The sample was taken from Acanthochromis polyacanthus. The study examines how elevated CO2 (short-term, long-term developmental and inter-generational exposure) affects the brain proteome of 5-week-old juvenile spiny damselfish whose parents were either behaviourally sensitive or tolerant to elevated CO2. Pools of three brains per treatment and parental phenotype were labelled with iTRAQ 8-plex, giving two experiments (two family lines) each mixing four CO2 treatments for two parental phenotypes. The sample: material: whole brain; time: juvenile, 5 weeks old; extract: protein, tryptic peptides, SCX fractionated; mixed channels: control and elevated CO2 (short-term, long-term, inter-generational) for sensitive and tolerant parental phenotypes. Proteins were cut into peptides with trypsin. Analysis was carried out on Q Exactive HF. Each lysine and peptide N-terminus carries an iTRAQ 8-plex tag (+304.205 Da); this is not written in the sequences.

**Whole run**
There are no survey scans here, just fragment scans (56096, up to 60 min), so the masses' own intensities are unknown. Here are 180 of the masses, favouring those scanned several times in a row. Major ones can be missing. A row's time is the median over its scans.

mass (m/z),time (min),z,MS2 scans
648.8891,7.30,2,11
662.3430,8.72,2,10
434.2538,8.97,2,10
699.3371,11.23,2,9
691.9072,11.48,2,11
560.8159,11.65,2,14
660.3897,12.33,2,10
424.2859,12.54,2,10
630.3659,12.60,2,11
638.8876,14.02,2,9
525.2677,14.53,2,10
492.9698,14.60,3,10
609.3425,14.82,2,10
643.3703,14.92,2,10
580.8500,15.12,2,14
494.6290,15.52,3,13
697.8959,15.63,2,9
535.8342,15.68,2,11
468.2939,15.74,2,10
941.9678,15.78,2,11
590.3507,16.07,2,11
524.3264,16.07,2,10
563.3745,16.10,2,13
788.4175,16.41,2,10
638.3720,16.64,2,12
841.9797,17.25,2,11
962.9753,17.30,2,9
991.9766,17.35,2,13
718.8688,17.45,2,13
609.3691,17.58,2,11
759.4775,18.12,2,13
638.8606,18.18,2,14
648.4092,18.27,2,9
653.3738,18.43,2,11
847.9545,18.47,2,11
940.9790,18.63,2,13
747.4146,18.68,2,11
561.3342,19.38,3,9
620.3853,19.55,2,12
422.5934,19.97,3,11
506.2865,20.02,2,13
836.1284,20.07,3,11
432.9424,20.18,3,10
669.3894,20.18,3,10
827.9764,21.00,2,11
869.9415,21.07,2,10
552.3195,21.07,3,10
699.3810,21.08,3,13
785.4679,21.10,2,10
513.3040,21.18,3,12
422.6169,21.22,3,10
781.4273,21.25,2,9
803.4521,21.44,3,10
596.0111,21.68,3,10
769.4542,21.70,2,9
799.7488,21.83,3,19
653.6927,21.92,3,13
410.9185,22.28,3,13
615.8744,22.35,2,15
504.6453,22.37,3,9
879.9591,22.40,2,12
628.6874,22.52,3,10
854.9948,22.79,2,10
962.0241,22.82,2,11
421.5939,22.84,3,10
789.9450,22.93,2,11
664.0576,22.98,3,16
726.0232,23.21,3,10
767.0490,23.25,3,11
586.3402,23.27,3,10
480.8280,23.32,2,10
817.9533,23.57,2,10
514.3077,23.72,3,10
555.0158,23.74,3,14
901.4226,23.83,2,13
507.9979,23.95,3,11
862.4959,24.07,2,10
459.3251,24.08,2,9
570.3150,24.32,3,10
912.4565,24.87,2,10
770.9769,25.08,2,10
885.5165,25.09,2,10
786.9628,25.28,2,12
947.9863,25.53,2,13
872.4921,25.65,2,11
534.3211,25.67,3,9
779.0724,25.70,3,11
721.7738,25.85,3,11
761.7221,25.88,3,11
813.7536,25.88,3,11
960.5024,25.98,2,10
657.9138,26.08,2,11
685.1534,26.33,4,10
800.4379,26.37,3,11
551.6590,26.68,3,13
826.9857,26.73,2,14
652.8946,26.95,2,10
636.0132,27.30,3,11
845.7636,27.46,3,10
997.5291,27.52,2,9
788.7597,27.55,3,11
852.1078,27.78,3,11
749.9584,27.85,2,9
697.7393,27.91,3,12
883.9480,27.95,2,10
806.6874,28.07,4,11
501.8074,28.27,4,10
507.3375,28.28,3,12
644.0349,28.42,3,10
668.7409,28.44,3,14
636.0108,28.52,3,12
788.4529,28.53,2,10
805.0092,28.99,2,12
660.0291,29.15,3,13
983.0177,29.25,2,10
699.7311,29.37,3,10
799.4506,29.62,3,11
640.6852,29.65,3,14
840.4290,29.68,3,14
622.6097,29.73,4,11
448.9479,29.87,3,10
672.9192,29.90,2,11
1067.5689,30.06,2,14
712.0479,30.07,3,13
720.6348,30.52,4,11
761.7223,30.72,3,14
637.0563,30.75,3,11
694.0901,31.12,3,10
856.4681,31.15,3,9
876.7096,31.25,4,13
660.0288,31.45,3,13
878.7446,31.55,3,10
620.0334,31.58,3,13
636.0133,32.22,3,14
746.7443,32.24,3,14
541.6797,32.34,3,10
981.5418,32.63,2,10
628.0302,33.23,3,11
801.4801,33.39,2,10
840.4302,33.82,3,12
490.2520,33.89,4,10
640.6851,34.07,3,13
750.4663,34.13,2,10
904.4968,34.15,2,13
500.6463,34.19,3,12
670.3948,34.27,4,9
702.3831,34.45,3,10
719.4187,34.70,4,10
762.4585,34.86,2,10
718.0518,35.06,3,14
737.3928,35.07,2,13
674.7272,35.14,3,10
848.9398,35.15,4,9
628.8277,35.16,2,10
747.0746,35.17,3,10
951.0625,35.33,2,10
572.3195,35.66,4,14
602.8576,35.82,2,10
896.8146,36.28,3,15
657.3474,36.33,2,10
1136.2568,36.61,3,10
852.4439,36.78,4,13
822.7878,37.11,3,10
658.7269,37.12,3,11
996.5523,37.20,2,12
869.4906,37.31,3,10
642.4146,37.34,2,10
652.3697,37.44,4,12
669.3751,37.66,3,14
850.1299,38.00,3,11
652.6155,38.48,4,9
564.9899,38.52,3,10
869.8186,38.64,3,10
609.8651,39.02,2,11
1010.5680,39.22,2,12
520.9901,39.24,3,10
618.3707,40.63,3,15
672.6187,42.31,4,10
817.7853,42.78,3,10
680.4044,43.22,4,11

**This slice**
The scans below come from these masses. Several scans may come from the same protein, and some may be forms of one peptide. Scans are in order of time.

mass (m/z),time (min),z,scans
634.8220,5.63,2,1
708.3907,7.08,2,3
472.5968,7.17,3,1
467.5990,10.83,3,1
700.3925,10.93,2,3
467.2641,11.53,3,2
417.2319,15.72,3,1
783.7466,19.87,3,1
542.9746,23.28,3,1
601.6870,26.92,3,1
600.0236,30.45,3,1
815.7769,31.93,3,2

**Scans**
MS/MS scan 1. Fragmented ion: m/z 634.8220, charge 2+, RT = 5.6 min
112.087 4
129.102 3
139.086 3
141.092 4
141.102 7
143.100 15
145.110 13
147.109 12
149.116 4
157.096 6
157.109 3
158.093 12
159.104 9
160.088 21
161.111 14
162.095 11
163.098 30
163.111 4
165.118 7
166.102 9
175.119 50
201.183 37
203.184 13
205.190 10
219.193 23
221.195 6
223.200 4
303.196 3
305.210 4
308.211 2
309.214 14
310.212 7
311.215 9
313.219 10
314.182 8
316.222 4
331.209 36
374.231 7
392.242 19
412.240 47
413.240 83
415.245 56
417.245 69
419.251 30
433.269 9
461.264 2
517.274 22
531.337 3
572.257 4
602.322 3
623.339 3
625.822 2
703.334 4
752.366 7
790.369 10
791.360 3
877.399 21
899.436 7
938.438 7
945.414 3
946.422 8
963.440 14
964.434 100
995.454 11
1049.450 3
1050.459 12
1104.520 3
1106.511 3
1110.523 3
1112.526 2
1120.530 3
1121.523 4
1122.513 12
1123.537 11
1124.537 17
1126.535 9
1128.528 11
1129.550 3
Best match: SSSGEGEGVR
Est. probability: 99%
Peak labels: 112.087 is imm(R-NH3), 157.109 is y1-H2O, 158.093 is y1-NH3, 175.119 is y1, 305.210 is cleaved tag, 314.182 is y3-NH3, 331.209 is y3, 392.242 is b1, 461.264 is b2-H2O, 517.274 is y5, 623.339 is b4, 625.822 is precursor-H2O++, 703.334 is y7, 752.366 is b5, 790.369 is y8, 877.399 is y9, 938.438 is b7, 995.454 is b8

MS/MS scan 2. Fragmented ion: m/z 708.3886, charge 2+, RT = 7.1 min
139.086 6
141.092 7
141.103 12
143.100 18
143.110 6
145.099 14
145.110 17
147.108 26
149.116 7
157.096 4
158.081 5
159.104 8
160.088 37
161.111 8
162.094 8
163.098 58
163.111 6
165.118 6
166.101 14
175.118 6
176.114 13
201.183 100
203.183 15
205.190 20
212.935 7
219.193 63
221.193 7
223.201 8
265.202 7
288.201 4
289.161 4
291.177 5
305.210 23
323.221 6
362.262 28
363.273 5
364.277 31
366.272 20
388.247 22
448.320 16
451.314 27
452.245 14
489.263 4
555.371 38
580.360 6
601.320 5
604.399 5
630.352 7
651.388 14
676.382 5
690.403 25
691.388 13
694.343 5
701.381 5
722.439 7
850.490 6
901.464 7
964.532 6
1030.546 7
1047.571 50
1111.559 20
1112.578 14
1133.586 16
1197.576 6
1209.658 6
Best match: M[Oxidation]NQAAEK
Est. probability: 90%
Peak labels: 305.210 is cleaved tag, 451.314 is y1, 452.245 is b1, 580.360 is y2, 630.352 is b3-CH4SO, 651.388 is y3, 694.343 is b3, 701.381 is b4-CH4SO, 722.439 is y4, 850.490 is y5, 901.464 is b6-CH4SO, 964.532 is y6

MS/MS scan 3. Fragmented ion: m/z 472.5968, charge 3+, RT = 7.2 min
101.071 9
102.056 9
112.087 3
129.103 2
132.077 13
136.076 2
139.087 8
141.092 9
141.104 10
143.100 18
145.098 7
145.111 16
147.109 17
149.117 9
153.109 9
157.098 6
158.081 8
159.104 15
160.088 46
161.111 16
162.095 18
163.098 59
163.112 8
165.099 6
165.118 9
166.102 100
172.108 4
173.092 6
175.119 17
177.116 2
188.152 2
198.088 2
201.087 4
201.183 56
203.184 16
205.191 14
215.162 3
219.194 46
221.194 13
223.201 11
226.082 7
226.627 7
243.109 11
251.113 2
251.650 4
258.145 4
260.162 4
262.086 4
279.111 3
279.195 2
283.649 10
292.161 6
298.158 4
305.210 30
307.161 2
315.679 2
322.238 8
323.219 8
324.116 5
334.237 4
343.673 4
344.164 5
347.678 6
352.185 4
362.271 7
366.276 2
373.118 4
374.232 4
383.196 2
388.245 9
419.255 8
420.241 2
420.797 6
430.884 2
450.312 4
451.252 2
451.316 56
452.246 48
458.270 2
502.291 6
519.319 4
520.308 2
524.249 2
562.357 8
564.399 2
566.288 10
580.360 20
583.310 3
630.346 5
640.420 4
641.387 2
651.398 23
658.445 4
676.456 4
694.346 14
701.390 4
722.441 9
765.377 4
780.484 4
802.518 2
The same neutral mass as scan 2, in a different charge state and at about the same time. The peaks in common include that scan's b1, b3, y1, y2 and y3.
Best match: M[Oxidation]NQAAEK
Est. probability: 99%
Peak labels: 101.071 is imm(Q), 102.056 is imm(E), 305.210 is cleaved tag, 451.316 is y1, 452.246 is b1, 502.291 is b2-CH4SO, 566.288 is b2, 580.360 is y2, 630.346 is b3-CH4SO, 651.398 is y3, 694.346 is b3, 701.390 is b4-CH4SO, 765.377 is b4

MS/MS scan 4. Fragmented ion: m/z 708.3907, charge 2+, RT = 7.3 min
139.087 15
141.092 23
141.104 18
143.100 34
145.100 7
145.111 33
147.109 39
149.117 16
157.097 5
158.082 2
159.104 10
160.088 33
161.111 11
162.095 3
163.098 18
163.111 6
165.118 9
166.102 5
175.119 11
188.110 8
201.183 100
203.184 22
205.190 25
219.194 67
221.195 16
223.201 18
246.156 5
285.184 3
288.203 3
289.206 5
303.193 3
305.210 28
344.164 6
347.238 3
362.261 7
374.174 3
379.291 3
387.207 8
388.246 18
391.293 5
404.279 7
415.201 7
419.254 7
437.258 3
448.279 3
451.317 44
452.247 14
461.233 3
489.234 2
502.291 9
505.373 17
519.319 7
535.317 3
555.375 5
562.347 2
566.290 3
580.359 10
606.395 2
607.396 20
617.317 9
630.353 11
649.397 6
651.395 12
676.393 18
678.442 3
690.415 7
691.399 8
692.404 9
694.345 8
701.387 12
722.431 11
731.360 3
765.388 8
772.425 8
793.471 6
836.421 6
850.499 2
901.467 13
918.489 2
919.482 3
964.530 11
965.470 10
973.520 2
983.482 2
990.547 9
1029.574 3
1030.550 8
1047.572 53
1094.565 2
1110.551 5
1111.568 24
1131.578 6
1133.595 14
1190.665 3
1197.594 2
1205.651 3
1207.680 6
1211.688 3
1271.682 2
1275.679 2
The same neutral mass as scan 3, in a different charge state and at about the same time. The peaks in common include that scan's b1, b2, b3, b4, y1, y2 and y3.
Best match: M[Oxidation]NQAAEK
Est. probability: 90%
Peak labels: 305.210 is cleaved tag, 451.317 is y1, 452.247 is b1, 502.291 is b2-CH4SO, 562.347 is y2-H2O, 566.290 is b2, 580.359 is y2, 630.353 is b3-CH4SO, 651.395 is y3, 676.393 is precursor-CH4SO++, 694.345 is b3, 701.387 is b4-CH4SO, 722.431 is y4, 765.388 is b4, 772.425 is b5-CH4SO, 836.421 is b5, 850.499 is y5, 901.467 is b6-CH4SO, 964.530 is y6, 965.470 is b6

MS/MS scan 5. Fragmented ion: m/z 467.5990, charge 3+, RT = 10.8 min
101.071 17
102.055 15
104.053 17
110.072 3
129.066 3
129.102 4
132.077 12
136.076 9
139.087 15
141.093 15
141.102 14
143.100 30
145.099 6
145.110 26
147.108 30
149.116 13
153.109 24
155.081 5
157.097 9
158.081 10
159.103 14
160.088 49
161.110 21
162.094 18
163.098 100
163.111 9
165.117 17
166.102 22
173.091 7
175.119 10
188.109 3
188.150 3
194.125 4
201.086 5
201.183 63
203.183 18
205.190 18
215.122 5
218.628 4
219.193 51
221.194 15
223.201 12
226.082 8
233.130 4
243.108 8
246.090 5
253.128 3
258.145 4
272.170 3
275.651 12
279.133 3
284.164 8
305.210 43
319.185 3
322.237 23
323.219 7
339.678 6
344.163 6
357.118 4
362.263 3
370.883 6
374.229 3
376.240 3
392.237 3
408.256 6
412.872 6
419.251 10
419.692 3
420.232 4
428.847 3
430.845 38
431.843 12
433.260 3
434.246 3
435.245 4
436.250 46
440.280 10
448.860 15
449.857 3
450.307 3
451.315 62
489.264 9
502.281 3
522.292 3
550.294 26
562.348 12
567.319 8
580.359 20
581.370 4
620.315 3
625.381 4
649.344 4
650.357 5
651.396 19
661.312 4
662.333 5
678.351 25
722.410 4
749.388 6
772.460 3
Best match: MNQAAEK picked at isotope +1
Est. probability: 99%
Peak labels: 101.071 is imm(Q), 102.055 is imm(E), 104.053 is imm(M), 305.210 is cleaved tag, 408.256 is a1, 436.250 is b1, 451.315 is y1, 550.294 is b2, 562.348 is y2-H2O, 580.359 is y2, 650.357 is a3, 651.396 is y3, 678.351 is b3, 749.388 is b4

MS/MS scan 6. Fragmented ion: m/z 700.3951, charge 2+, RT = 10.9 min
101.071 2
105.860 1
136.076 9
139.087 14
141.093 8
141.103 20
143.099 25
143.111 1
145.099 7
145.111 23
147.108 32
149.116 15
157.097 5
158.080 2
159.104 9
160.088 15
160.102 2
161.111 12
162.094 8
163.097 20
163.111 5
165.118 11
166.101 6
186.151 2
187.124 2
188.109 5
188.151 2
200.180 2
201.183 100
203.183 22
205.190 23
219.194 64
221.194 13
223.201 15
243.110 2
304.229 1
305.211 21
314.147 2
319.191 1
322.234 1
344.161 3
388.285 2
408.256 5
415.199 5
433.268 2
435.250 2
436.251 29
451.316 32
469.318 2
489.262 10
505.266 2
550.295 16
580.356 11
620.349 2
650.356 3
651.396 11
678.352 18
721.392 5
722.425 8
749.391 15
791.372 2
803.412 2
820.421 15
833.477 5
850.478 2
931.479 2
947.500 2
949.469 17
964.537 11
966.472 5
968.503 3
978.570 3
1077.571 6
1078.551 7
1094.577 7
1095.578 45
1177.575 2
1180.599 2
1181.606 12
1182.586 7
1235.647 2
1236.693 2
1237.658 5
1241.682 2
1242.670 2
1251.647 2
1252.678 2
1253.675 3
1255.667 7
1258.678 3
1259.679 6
Compared with scan 2, the neutral mass is about 15.99 Da lighter. Shared peaks include that scan's y1, y2, y3, y4, y5 and y6. Shifted by that mass: that scan's b1 to 436.251, b3 to 678.352.
Best match: MNQAAEK
Est. probability: 99%
Peak labels: 101.071 is imm(Q), 305.211 is cleaved tag, 314.147 is internal NQA, 408.256 is a1, 436.251 is b1, 451.316 is y1, 550.295 is b2, 580.356 is y2, 650.356 is a3, 651.396 is y3, 678.352 is b3, 721.392 is a4, 722.425 is y4, 749.391 is b4, 803.412 is b5-NH3, 820.421 is b5, 833.477 is y5-NH3, 850.478 is y5, 947.500 is y6-NH3, 949.469 is b6, 964.537 is y6

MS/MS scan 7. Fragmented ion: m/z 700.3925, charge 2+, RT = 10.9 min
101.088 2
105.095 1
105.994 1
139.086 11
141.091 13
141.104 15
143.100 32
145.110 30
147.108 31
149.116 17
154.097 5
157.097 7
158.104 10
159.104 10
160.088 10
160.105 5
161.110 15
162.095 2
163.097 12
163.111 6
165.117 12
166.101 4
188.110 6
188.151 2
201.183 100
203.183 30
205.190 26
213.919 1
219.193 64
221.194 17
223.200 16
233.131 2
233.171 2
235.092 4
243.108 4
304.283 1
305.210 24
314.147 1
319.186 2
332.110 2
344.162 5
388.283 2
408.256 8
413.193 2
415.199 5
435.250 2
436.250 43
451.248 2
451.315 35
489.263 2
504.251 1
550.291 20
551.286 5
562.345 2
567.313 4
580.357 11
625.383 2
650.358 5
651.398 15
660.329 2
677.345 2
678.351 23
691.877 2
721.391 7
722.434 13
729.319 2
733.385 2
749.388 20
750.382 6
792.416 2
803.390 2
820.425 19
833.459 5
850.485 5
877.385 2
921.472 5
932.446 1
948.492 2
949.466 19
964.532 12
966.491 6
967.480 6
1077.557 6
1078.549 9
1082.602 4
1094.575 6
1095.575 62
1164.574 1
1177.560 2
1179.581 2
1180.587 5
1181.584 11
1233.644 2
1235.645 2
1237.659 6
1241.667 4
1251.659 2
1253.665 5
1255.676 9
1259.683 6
The same precursor as scan 6 and at about the same time. Recurring here: that scan's b5, b6, y1, y2, y3, y4, y5 and y6.
Best match: MNQAAEK
Est. probability: 99%
Peak labels: 305.210 is cleaved tag, 314.147 is internal NQA, 408.256 is a1, 436.250 is b1, 451.315 is y1, 550.291 is b2, 562.345 is y2-H2O, 580.357 is y2, 650.358 is a3, 651.398 is y3, 678.351 is b3, 691.877 is precursor-NH3++, 721.391 is a4, 722.434 is y4, 749.388 is b4, 803.390 is b5-NH3, 820.425 is b5, 833.459 is y5-NH3, 850.485 is y5, 921.472 is a6, 932.446 is b6-NH3, 949.466 is b6, 964.532 is y6

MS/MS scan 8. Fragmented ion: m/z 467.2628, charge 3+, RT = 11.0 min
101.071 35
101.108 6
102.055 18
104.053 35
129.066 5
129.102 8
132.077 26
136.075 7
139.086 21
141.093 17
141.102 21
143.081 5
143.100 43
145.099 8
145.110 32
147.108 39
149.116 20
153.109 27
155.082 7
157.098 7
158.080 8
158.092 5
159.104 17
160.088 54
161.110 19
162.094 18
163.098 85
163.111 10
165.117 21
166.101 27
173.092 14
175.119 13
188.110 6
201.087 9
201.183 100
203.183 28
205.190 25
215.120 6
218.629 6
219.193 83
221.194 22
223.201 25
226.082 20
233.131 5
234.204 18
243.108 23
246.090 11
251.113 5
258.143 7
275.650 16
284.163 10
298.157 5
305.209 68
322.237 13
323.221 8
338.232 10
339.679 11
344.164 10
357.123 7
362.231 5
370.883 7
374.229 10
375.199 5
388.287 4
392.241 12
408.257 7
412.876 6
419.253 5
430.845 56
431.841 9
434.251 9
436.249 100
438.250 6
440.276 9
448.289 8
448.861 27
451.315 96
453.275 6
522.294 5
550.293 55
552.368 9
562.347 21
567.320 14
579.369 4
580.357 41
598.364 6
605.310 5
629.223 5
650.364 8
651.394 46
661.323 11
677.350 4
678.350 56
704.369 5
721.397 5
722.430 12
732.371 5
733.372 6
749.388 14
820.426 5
The same neutral mass as scan 7, at another charge and at about the same time. The peaks in common include scan 7's b2, b3, b4, b5, y1, y2, y3 and y4.
Best match: MNQAAEK
Est. probability: 99%
Peak labels: 101.071 is imm(Q), 102.055 is imm(E), 104.053 is imm(M), 305.209 is cleaved tag, 408.257 is a1, 436.249 is b1, 451.315 is y1, 522.294 is a2, 550.293 is b2, 562.347 is y2-H2O, 580.357 is y2, 651.394 is y3, 661.323 is b3-NH3, 678.350 is b3, 721.397 is a4, 722.430 is y4, 749.388 is b4, 820.426 is b5

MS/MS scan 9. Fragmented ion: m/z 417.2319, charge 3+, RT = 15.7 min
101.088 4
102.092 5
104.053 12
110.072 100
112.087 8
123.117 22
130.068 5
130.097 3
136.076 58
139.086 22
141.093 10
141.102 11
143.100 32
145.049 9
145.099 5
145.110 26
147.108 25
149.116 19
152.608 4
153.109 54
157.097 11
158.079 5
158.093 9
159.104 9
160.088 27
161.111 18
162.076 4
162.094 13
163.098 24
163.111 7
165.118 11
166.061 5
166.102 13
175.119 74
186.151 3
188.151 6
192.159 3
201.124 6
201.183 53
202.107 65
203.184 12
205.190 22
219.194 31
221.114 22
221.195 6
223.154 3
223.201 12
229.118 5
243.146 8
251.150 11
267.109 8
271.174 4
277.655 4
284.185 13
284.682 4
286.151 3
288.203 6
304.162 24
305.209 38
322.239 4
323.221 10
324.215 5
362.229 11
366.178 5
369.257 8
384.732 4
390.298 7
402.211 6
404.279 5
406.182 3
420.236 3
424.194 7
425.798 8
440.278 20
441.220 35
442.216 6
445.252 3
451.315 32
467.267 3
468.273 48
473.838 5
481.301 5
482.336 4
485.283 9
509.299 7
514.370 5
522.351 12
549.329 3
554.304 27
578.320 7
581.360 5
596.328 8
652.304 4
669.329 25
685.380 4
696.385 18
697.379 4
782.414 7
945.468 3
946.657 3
Best match: YLDLHER
Est. probability: 99%
Peak labels: 110.072 is imm(H), 112.087 is imm(R-NH3), 136.076 is imm(Y), 158.093 is y1-NH3, 175.119 is y1, 221.114 is y3++, 277.655 is y4++, 286.151 is y2-H2O, 304.162 is y2, 366.178 is internal DLH, 424.194 is y3-NH3, 440.278 is a1, 441.220 is y3, 468.273 is b1, 554.304 is y4, 581.360 is b2, 652.304 is y5-NH3, 669.329 is y5, 696.385 is b3, 782.414 is y6

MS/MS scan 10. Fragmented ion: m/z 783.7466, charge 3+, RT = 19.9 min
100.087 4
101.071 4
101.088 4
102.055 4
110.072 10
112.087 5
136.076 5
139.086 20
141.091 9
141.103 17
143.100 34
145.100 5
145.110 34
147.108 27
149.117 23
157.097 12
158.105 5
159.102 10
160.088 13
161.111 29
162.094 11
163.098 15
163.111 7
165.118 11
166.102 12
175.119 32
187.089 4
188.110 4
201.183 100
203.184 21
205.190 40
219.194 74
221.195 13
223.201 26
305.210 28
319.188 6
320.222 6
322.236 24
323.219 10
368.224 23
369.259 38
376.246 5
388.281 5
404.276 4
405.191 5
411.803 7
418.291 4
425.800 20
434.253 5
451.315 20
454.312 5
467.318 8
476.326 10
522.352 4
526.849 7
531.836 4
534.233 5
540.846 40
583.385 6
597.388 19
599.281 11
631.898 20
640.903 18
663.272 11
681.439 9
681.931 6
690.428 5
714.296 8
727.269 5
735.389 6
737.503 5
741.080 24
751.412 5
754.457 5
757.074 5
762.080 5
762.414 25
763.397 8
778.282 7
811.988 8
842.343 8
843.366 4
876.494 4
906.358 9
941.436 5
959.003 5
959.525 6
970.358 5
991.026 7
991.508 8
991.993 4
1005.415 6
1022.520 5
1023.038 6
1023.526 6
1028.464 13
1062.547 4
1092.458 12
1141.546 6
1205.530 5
Best match: KLTELSVQDEEM[Oxidation]M[Oxidation]R
Est. probability: 99%
Peak labels: 101.071 is imm(Q), 102.055 is imm(E), 112.087 is imm(R-NH3), 175.119 is y1, 305.210 is cleaved tag, 369.259 is b1++, 405.191 is y3-CH4SO, 425.800 is b2++, 467.318 is b3-H2O++, 476.326 is b3++, 531.836 is b4-H2O++, 534.233 is y4-CH4SO, 540.846 is b4++, 597.388 is b5++, 631.898 is b6-H2O++, 640.903 is b6++, 663.272 is y5-CH4SO, 681.439 is b7-H2O++, 681.931 is b7-NH3++, 690.428 is b7++, 727.269 is y5, 737.503 is b1, 754.457 is b8++, 762.414 is precursor-CH4SO+++, 811.988 is b9++, 876.494 is b10++, 906.358 is y7-CH4SO, 970.358 is y7, 1092.458 is y9-CH4SO

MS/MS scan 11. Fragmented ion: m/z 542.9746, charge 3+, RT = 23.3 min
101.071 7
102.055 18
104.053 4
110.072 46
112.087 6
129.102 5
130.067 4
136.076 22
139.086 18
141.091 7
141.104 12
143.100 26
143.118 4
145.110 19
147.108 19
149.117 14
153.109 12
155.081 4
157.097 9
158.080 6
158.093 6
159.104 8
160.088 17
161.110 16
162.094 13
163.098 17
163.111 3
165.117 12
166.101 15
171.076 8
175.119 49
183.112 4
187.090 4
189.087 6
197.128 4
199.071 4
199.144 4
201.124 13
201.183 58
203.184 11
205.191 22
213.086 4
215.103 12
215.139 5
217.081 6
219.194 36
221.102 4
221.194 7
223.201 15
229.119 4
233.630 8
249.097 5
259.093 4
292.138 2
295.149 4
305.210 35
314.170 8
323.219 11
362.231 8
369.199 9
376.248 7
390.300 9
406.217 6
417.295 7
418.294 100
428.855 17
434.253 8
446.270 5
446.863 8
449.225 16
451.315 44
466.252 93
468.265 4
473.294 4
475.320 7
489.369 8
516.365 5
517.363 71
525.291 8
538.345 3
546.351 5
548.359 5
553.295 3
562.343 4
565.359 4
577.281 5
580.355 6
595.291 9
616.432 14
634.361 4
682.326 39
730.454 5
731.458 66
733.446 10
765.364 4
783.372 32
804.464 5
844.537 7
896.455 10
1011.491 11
Best match: LVVDLTSEPGHR
Est. probability: 99%
Peak labels: 102.055 is imm(E), 110.072 is imm(H), 112.087 is imm(R-NH3), 155.081 is internal PG, 158.093 is y1-NH3, 171.076 is internal TS-H2O, 175.119 is y1, 189.087 is internal TS, 197.128 is internal LT-H2O, 199.071 is internal SE-H2O, 199.144 is internal VV, 201.124 is internal DL-CO, 215.103 is internal VD, 215.139 is internal LT, 217.081 is internal SE, 229.119 is internal DL, 233.630 is y4++, 292.138 is internal PGH, 295.149 is y2-NH3, 305.210 is cleaved tag, 314.170 is internal VVD, 369.199 is y3, 390.300 is a1, 418.294 is b1, 449.225 is y4-NH3, 466.252 is y4, 489.369 is a2, 517.363 is b2, 577.281 is y5-H2O, 595.291 is y5, 616.432 is b3, 682.326 is y6, 731.458 is b4, 765.364 is y7-H2O, 783.372 is y7, 844.537 is b5, 896.455 is y8, 1011.491 is y9

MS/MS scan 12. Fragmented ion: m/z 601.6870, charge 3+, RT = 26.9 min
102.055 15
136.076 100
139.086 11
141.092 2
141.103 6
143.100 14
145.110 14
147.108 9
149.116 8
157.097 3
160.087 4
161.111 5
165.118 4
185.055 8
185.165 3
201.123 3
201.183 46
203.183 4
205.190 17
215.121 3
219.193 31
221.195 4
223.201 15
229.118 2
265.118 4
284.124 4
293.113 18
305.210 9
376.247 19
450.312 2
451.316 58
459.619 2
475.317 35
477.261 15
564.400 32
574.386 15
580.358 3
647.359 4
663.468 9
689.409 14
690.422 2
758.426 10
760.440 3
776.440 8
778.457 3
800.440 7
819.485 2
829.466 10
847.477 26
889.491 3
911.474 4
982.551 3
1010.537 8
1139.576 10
Best match: no peptide assigned

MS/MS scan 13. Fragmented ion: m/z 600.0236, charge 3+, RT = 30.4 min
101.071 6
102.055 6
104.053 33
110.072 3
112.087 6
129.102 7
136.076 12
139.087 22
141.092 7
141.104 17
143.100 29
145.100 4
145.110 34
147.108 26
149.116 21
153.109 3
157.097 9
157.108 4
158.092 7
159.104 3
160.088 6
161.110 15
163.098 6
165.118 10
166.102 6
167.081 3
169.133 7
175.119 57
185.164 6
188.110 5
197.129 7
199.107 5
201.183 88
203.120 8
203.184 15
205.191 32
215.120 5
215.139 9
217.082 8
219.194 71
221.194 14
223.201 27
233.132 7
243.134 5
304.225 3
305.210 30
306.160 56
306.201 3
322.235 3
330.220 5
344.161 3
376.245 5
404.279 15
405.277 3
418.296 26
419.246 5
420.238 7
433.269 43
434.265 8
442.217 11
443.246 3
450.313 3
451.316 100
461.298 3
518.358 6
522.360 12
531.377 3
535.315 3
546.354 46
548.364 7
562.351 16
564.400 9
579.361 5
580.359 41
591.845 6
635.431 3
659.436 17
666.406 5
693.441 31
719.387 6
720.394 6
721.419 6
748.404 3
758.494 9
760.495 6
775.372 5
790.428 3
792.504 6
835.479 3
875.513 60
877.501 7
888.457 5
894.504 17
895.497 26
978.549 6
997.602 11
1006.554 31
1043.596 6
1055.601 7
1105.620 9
Best match: QLITDMVIEK
Est. probability: 99%
Peak labels: 101.071 is imm(Q), 102.055 is imm(E), 104.053 is imm(M), 305.210 is cleaved tag, 405.277 is a1, 433.269 is b1, 443.246 is internal LITD, 451.316 is y1, 518.358 is a2, 546.354 is b2, 562.351 is y2-H2O, 580.359 is y2, 659.436 is b3, 693.441 is y3, 760.495 is b4, 792.504 is y4, 875.513 is b5, 1006.554 is b6, 1105.620 is b7

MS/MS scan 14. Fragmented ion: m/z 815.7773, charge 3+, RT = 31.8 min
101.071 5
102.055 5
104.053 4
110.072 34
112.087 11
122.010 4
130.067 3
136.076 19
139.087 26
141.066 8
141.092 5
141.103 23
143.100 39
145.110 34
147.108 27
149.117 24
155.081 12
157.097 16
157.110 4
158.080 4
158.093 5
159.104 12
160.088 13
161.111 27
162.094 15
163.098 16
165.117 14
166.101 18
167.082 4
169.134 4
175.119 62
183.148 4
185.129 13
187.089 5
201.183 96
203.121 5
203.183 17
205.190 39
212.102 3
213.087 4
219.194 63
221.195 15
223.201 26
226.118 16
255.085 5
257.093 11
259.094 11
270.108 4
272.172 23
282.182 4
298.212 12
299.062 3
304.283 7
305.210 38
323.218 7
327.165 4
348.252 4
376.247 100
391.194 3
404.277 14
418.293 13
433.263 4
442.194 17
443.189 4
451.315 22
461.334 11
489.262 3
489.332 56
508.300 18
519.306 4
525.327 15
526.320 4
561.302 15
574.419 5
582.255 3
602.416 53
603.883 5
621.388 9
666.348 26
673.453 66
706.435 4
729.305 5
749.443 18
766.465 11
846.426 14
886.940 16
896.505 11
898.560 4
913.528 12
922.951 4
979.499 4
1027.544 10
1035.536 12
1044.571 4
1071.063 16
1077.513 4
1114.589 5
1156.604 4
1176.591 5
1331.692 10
Best match: ALLAPGATDGTEMFGALPRPR
Est. probability: 99%
Peak labels: 102.055 is imm(E), 104.053 is imm(M), 112.087 is imm(R-NH3), 157.110 is y1-H2O, 158.093 is y1-NH3, 175.119 is y1, 226.118 is internal APG, 272.172 is y2, 282.182 is internal LAP, 298.212 is internal LLA, 305.210 is cleaved tag, 327.165 is internal PGAT, 348.252 is a1, 376.247 is b1, 442.194 is internal PGATD, 461.334 is a2, 489.332 is b2, 508.300 is y4-NH3, 525.327 is y4, 574.419 is a3, 602.416 is b3, 621.388 is y5-NH3, 666.348 is y12++, 673.453 is b4, 749.443 is y7-NH3, 766.465 is y7, 886.940 is y17++, 896.505 is y8-NH3, 898.560 is b7, 913.528 is y8, 1027.544 is y9-NH3, 1035.536 is y20++, 1044.571 is y9, 1156.604 is y10-NH3, 1331.692 is y12

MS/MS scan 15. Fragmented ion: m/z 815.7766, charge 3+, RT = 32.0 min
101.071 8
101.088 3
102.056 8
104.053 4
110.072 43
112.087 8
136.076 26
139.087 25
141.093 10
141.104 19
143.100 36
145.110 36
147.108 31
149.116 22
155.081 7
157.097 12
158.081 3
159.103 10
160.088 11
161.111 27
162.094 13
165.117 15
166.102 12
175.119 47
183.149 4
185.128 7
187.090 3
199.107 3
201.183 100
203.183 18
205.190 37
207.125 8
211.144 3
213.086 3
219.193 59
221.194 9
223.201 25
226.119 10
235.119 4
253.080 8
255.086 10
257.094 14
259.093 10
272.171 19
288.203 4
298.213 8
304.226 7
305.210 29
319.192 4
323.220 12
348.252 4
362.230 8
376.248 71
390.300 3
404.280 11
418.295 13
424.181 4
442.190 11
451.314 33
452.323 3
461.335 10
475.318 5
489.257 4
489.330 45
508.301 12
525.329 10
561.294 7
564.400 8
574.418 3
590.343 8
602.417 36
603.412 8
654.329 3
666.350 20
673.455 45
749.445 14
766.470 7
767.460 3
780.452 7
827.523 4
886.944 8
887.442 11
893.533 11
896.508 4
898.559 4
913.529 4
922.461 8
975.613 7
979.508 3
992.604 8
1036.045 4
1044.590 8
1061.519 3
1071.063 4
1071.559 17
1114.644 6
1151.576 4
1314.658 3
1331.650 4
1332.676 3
The same precursor as scan 14 and at about the same time. Shared peaks include scan 14's y1, y2, y4, y7, y8, y9, y12++ and y17++.
Best match: ALLAPGATDGTEMFGALPRPR
Est. probability: 99%
Peak labels: 102.056 is imm(E), 104.053 is imm(M), 112.087 is imm(R-NH3), 175.119 is y1, 226.119 is internal APG, 272.171 is y2, 298.213 is internal LLA, 305.210 is cleaved tag, 348.252 is a1, 376.248 is b1, 442.190 is internal PGATD, 461.335 is a2, 489.330 is b2, 508.301 is y4-NH3, 525.329 is y4, 574.418 is a3, 602.417 is b3, 666.350 is y12++, 673.455 is b4, 749.445 is y7-NH3, 766.470 is y7, 827.523 is b6, 886.944 is y17++, 887.442 is y17++ isotope, 896.508 is y8-NH3, 898.559 is b7, 913.529 is y8, 922.461 is y18++, 1044.590 is y9, 1114.644 is b9, 1314.658 is y12-NH3

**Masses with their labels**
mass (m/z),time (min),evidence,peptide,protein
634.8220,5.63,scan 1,SSSGEGEGVR,AKT1 substrate 1 (proline-rich) (A0A3Q1HVH9)
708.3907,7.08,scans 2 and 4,M[Oxidation]NQAAEK,Synapsin-1 (A0A3Q1EWT8)
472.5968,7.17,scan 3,M[Oxidation]NQAAEK,Synapsin-1 (A0A3Q1EWT8)
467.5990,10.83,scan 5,MNQAAEK picked at isotope +1,Synapsin-1 (A0A3Q1EWT8)
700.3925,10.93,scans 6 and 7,MNQAAEK,Synapsin-1 (A0A3Q1EWT8)
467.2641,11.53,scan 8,MNQAAEK,Synapsin-1 (A0A3Q1EWT8)
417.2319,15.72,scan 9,YLDLHER,Mitochondrial import inner membrane translocase subunit (A0A3Q1G7J4)
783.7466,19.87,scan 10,KLTELSVQDEEM[Oxidation]M[Oxidation]R,Mitochondrial import inner membrane translocase subunit (A0A3Q1G7J4)
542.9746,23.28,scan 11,LVVDLTSEPGHR,AKT1 substrate 1 (proline-rich) (A0A3Q1HVH9)
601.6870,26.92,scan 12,unknown,-
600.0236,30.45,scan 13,QLITDMVIEK,Synapsin-1 (A0A3Q1EWT8)
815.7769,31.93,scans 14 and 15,ALLAPGATDGTEMFGALPRPR,AKT1 substrate 1 (proline-rich) (A0A3Q1HVH9)

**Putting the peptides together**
- Scans 1, 11, 14 and 15: 3 peptides of AKT1 substrate 1 (proline-rich) (A0A3Q1HVH9). These scans cover residues 49-58, 119-130 and 322-342 of its 352 residues.
- Scans 2, 3, 4, 5, 6, 7, 8 and 13: 2 peptides of Synapsin-1 (A0A3Q1EWT8). These scans cover residues 392-408 of its 467 residues.
- Scans 9 and 10: 2 peptides of Mitochondrial import inner membrane translocase subunit (A0A3Q1G7J4). These scans cover residues 58-64 and 68-81 of its 88 residues.